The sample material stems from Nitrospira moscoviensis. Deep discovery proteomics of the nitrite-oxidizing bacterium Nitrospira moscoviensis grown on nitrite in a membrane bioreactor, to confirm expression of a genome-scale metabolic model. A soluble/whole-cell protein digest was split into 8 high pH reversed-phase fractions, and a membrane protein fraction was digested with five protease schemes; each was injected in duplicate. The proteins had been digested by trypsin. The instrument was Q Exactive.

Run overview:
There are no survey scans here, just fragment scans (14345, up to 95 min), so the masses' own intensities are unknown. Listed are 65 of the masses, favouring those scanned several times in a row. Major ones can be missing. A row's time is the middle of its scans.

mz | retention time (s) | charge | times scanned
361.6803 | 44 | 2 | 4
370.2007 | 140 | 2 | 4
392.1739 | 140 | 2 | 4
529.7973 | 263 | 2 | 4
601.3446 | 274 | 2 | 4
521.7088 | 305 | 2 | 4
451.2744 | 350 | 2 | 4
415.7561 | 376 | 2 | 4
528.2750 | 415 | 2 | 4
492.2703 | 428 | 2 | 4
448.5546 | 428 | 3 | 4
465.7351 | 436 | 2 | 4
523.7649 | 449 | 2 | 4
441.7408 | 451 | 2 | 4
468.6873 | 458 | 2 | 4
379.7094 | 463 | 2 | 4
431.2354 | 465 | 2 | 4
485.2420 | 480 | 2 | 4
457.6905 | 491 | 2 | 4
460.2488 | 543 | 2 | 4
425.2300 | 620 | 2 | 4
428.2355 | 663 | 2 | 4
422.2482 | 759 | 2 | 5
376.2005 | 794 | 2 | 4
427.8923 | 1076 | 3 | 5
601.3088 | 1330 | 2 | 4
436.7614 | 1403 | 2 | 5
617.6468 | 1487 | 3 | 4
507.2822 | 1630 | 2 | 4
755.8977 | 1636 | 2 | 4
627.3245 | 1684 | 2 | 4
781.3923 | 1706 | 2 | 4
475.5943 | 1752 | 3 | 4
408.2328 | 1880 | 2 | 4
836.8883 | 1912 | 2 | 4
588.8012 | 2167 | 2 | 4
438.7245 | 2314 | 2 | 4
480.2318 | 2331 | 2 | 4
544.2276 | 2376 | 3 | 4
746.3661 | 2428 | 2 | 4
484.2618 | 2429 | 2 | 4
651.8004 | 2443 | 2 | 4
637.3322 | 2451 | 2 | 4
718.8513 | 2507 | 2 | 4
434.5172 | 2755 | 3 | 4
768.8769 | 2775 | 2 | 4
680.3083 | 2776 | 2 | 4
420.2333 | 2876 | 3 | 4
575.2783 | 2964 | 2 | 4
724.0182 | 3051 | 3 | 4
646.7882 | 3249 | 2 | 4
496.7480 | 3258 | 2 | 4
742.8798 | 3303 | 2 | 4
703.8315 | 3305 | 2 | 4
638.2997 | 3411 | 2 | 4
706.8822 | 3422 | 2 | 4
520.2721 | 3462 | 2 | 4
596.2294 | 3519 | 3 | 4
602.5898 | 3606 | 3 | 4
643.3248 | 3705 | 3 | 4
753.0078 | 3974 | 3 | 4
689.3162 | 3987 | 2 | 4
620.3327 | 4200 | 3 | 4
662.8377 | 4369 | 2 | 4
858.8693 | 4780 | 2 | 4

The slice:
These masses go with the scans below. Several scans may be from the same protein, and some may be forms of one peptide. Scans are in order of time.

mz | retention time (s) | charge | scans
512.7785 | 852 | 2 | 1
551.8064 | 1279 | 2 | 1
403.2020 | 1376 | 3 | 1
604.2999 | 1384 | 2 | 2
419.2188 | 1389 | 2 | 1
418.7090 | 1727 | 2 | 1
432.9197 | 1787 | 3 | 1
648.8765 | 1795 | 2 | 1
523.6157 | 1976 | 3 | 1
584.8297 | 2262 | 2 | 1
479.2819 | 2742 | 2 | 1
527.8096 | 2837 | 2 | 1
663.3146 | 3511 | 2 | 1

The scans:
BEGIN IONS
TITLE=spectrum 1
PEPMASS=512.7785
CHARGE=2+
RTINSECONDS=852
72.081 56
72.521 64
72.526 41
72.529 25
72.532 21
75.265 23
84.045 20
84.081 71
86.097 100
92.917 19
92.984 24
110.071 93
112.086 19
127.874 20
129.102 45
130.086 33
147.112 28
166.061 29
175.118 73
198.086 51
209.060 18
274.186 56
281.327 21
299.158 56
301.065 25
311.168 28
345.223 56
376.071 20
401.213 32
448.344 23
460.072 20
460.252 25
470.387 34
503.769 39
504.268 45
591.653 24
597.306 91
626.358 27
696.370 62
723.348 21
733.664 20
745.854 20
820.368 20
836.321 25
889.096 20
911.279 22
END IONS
Peptide candidates:
#1 QSIVHDAVR, 0.99
Labelled peaks: imm V 72.081, imm Q-NH3 84.045, imm L/I 86.097, imm H 110.071, imm R-NH3 112.086, y1+ 175.118, b2-H2O+ 198.086, y2+ 274.186, y5++ 299.158, b3-H2O+ 311.168, y3+ 345.223, y4+ 460.252, p-H2O++ 503.769, p-NH3++ 504.268, y5+ 597.306, y6+ 696.370

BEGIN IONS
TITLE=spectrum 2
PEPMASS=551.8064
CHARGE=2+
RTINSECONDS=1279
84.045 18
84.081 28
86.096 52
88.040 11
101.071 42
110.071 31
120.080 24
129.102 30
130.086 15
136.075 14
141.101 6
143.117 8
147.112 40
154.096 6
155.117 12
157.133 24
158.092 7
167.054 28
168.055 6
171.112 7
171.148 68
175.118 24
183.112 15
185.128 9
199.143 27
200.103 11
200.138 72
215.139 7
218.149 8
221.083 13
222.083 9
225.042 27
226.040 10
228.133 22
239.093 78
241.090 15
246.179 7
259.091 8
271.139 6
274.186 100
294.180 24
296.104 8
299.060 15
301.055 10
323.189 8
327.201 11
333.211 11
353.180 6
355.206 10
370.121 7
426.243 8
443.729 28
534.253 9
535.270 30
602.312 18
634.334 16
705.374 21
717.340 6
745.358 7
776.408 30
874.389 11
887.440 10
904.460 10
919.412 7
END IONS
Peptide candidates:
#1 VVQAAVSDSVK, 0.99
Labelled peaks: imm Q-NH3 84.045, imm K-NH3 84.081, imm D 88.040, imm Q 101.071, y1-H2O+ 129.102, y1-NH3+ 130.086, y1+ 147.112, a2+ 171.148, b2+ 199.143, y2+ 246.179, internal-QAA 271.139, b3+ 327.201, y3+ 333.211, y9-H2O++ 443.729, y5+ 535.270, y6+ 634.334, y7+ 705.374, y8+ 776.408, y9-NH3+ 887.440, y9+ 904.460

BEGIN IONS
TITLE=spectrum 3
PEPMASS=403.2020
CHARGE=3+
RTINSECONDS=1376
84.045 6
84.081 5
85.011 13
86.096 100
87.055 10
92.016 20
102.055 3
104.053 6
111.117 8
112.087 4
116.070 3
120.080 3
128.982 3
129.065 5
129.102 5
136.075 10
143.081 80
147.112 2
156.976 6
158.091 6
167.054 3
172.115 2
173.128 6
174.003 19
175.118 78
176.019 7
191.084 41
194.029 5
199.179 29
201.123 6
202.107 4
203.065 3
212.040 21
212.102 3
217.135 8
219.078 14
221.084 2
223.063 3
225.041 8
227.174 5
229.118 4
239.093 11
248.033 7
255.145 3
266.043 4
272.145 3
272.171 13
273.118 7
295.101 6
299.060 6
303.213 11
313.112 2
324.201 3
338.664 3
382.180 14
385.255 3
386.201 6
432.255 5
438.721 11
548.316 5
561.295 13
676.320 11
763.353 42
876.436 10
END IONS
Peptide candidates:
#1 SMILSDEEKR, 0.99
Labelled peaks: imm E-H2O 84.045, imm K-NH3 84.081, imm L/I 86.096, imm E 102.055, imm M 104.053, imm R-NH3 112.087, y1-NH3+ 158.091, internal-LS-CO 173.128, y1+ 175.118, a2+ 191.084, internal-IL-CO 199.179, internal-LS 201.123, internal-SD 203.065, b2+ 219.078, internal-IL 227.174, y4-H2O++ 272.145, y2+ 303.213, y5++ 338.664, y6++ 382.180, y3+ 432.255, y7++ 438.721, y4+ 561.295, y5+ 676.320, y6+ 763.353, y7+ 876.436

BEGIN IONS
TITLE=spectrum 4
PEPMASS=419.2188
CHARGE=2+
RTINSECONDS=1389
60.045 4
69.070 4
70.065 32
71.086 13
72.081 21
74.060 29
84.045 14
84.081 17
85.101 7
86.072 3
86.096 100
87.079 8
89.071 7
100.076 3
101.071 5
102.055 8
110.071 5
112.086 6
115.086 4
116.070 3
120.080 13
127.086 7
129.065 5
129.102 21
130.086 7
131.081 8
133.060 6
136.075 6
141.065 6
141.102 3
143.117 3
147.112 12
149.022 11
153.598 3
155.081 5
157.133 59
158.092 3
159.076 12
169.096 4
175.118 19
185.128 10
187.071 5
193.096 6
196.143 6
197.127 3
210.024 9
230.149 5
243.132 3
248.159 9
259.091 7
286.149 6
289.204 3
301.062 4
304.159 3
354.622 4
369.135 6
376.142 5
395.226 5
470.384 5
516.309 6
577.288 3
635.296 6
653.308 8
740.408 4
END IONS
Peptide candidates:
#1 AIEEFTK, 0.90
Labelled peaks: imm T 74.060, imm E-H2O 84.045, imm K-NH3 84.081, imm L/I 86.096, imm E 102.055, imm F 120.080, y1-H2O+ 129.102, y1-NH3+ 130.086, y1+ 147.112, a2+ 157.133, b2+ 185.128, y2-H2O+ 230.149, y2+ 248.159, y3+ 395.226, y5-H2O+ 635.296, y5+ 653.308

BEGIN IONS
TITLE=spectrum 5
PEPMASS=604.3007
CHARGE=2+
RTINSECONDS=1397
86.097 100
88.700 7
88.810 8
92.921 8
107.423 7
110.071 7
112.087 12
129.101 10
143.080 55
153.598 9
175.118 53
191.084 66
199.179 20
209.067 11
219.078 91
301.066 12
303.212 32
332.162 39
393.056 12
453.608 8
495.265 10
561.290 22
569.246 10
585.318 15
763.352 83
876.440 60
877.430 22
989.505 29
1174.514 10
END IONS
The same neutral mass as scan 3, at another charge and at about the same time. The peaks in common include that scan's b2+, y1+, y2+, y4+, y6+ and y7+.
Peptide candidates:
#1 SMILSDEEKR, 0.99
Labelled peaks: imm L/I 86.097, imm R-NH3 112.087, y1+ 175.118, a2+ 191.084, b2+ 219.078, y2+ 303.212, b3+ 332.162, y8++ 495.265, y4+ 561.290, y6+ 763.352, y7+ 876.440, y8+ 989.505

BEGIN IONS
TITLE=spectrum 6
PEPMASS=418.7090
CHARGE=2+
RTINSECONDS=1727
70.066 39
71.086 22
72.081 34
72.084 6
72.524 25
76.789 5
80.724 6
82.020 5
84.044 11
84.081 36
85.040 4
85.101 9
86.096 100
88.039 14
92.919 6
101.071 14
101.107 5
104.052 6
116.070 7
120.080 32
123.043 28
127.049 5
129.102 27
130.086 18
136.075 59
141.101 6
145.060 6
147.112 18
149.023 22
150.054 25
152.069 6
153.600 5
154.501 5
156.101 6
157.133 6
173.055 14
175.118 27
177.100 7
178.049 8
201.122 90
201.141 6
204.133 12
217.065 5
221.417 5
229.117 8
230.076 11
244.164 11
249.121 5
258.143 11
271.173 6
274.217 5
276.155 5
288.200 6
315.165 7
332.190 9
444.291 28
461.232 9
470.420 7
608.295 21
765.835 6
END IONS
Peptide candidates:
#1 DLFEQGK, 0.95
Labelled peaks: imm E-H2O 84.044, imm K-NH3 84.081, imm L/I 86.096, a1+ 88.039, imm Q 101.071, imm K 101.107, imm F 120.080, y1-H2O+ 129.102, y1-NH3+ 130.086, y1+ 147.112, a2+ 201.122, y2+ 204.133, b2+ 229.117, y3-NH3+ 315.165, y3+ 332.190, y4+ 461.232, y5+ 608.295

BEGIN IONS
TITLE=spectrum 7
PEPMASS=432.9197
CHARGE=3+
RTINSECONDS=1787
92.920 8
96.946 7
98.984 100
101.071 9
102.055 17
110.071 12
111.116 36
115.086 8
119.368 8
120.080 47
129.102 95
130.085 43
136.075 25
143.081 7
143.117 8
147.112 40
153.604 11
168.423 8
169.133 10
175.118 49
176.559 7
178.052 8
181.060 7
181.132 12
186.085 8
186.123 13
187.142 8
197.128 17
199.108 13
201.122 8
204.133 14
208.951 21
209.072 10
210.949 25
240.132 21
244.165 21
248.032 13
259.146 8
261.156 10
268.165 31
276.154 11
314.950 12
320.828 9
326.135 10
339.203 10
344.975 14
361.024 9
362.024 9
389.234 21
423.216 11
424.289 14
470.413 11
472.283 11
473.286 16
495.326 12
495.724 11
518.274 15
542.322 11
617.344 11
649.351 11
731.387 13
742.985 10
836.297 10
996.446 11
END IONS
Peptide candidates:
#1 KVPVAANVELEK, 0.99
Labelled peaks: imm E 102.055, y1-H2O+ 129.102, y1-NH3+ 130.085, y1+ 147.112, b4-NH3++ 204.133, y2+ 276.154, y3+ 389.234, b4+ 424.289, b5+ 495.326, y4+ 518.274, y5+ 617.344, y6+ 731.387

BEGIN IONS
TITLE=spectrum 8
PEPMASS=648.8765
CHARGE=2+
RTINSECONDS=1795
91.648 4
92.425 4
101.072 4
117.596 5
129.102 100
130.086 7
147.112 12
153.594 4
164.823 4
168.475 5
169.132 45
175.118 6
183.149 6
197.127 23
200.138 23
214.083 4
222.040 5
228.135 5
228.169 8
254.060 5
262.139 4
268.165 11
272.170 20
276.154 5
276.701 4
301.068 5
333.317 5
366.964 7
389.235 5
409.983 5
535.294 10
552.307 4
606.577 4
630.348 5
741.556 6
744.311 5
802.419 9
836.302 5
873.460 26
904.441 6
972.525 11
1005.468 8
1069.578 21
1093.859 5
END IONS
Same neutral mass as scan 7, at another charge and at about the same time. Recurring here: scan 7's y1+, y2+ and y3+.
Peptide candidates:
#1 KVPVAANVELEK, 0.99
Labelled peaks: y1-H2O+ 129.102, y1-NH3+ 130.086, y1+ 147.112, b2+ 228.169, internal-PVA 268.165, y2+ 276.154, y3+ 389.235, y10++ 535.294, internal-PVAANV 552.307, y7+ 802.419, y8+ 873.460, y9+ 972.525, y10+ 1069.578

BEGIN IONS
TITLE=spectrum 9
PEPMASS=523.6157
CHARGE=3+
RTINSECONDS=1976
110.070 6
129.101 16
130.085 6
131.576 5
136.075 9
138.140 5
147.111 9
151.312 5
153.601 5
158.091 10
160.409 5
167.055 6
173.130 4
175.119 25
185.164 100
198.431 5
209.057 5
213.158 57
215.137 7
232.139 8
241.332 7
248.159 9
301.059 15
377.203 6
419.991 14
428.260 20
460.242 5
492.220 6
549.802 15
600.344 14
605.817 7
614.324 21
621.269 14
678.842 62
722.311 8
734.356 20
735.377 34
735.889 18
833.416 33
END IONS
Peptide candidates:
#1 VLEENEVRPIGGTR, 0.99
Labelled peaks: y1-NH3+ 158.091, y1+ 175.119, a2+ 185.164, b2+ 213.158, y8++ 428.260, y10++ 549.802, y6+ 600.344, y11-NH3++ 605.817, y11++ 614.324, y12++ 678.842, y13++ 735.377

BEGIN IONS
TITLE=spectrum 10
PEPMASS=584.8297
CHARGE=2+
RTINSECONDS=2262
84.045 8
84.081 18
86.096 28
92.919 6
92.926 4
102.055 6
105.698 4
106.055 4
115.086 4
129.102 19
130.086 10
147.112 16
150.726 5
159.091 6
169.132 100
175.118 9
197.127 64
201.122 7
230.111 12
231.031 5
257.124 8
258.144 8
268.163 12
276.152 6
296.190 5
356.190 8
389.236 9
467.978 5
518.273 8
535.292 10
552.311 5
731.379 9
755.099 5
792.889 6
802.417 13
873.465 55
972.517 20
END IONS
Against scan 7, the neutral mass is about 128.09 Da lighter. The peaks in common include that scan's y1+, y2+, y3+, y4+ and y6+. Shifted by that mass: that scan's b4+ to 296.190 (b3+ here).
Peptide candidates:
#1 VPVAANVELEK, 0.99
Labelled peaks: imm E-H2O 84.045, imm K-NH3 84.081, imm L/I 86.096, imm E 102.055, y1-H2O+ 129.102, y1-NH3+ 130.086, y1+ 147.112, a2+ 169.132, b2+ 197.127, y2-H2O+ 258.144, internal-PVA 268.163, y2+ 276.152, b3+ 296.190, internal-VAAN 356.190, y3+ 389.236, y4+ 518.273, y10++ 535.292, b6+ 552.311, y6+ 731.379, y7+ 802.417, y8+ 873.465, y9+ 972.517

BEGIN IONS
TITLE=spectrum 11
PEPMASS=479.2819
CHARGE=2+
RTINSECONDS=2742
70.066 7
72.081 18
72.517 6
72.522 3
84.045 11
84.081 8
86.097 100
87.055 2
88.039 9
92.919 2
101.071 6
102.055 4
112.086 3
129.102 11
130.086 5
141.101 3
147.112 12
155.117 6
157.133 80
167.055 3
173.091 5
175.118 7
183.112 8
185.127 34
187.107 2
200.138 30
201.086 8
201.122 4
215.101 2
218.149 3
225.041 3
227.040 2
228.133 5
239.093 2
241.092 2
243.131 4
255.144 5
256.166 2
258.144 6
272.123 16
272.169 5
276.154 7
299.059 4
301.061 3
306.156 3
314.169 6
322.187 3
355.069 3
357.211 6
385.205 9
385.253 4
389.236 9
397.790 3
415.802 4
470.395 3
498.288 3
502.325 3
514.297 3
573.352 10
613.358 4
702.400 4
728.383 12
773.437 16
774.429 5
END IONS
Peptide candidates:
#1 ALAEALLEK, 0.99
Labelled peaks: imm E-H2O 84.045, imm K-NH3 84.081, imm L/I 86.097, imm E 102.055, y1-H2O+ 129.102, y1-NH3+ 130.086, y1+ 147.112, a2+ 157.133, internal-AE-CO 173.091, b2+ 185.127, internal-AE 201.086, internal-LE 243.131, b3+ 256.166, y2-H2O+ 258.144, internal-AEA 272.123, y2+ 276.154, internal-LAE 314.169, a4+ 357.211, b4+ 385.205, y3+ 389.236, y4+ 502.325, y5+ 573.352, y6+ 702.400, y7+ 773.437

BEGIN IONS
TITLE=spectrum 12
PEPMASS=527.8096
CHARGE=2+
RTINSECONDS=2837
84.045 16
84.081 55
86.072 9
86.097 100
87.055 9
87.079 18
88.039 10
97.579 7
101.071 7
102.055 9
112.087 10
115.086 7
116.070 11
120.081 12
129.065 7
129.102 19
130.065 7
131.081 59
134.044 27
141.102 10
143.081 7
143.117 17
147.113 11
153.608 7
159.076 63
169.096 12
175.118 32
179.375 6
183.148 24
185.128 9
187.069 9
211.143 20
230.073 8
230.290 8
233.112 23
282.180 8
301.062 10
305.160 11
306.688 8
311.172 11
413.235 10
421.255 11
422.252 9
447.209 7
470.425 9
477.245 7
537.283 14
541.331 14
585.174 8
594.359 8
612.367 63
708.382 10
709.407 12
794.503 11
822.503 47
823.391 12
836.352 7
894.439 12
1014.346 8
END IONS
Peptide candidates:
#1 KALEVAPLVD, 0.90
Labelled peaks: imm E-H2O 84.045, imm K-NH3 84.081, imm L/I 86.097, imm D 88.039, imm E 102.055, y1+ 134.044, y2+ 233.112, internal-APL 282.180, b6++ 306.688, internal-ALEV 413.235, b5+ 541.331, b6-H2O+ 594.359, b6+ 612.367, b8+ 822.503

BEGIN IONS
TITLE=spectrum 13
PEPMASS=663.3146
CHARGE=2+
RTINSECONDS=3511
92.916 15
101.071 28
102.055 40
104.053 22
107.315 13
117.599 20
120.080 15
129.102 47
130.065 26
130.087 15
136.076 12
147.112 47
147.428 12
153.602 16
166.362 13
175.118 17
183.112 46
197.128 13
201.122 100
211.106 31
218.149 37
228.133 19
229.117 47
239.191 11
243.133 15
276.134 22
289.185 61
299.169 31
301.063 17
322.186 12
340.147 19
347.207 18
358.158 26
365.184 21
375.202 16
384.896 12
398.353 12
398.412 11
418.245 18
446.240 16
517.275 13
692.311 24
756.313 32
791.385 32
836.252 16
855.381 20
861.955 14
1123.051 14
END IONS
Peptide candidates:
#1 EVEIVDFEM[Oxidation]AK, 0.99
Labelled peaks: a1+ 102.055, imm M 104.053, imm F 120.080, y1-H2O+ 129.102, y1-NH3+ 130.087, y1+ 147.112, a2+ 201.122, b2-H2O+ 211.106, y2+ 218.149, b2+ 229.117, internal-EI 243.133, b3-H2O+ 340.147, b3+ 358.158, y3+ 365.184, y6+ 756.313, y7-CH4SO+ 791.385, y7+ 855.381

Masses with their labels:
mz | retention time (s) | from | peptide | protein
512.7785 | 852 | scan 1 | QSIVHDAVR | asparagine synthase (glutamine-hydrolyzing) (A0A0K2GGA1)
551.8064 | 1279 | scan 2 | VVQAAVSDSVK | asparagine synthase (glutamine-hydrolyzing) (A0A0K2GGA1)
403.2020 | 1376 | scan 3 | SMILSDEEKR | ftsH
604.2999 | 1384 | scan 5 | SMILSDEEKR | ftsH
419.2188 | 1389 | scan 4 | AIEEFTK | Sigma54 dependent transcriptional regulator (A0A0K2GHV0)
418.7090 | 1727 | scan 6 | DLFEQGK | ftsH
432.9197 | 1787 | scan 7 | KVPVAANVELEK | ftsH
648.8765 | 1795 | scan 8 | KVPVAANVELEK | ftsH
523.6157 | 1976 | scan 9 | VLEENEVRPIGGTR | Sigma54 dependent transcriptional regulator (A0A0K2GHV0)
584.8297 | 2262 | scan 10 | VPVAANVELEK | ftsH
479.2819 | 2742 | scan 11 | ALAEALLEK | ftsH
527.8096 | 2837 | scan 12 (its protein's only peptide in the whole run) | KALEVAPLVD | Uncharacterized protein (A0A0K2GCD0) (rests on one peptide)
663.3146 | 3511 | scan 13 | EVEIVDFEM[Oxidation]AK | ftsH

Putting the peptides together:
- Scans 1 and 2: 2 peptides of asparagine synthase (glutamine-hydrolyzing) (NITMOv2_3492, A0A0K2GGA1). These scans cover residues 16-24 and 248-258 of its 606 residues.
- Scans 3, 5, 6, 7, 8, 10, 11 and 13: 6 peptides of ATP-dependent zinc metalloprotease FtsH (ftsH, A0A0K2GB75). These scans cover residues 237-243, 339-350, 381-391, 402-411 and 573-581 of its 603 residues.
- Scans 4 and 9: 2 peptides of Sigma54 dependent transcriptional regulator (NITMOv2_4035, A0A0K2GHV0). These scans cover residues 281-294 and 438-444 of its 488 residues.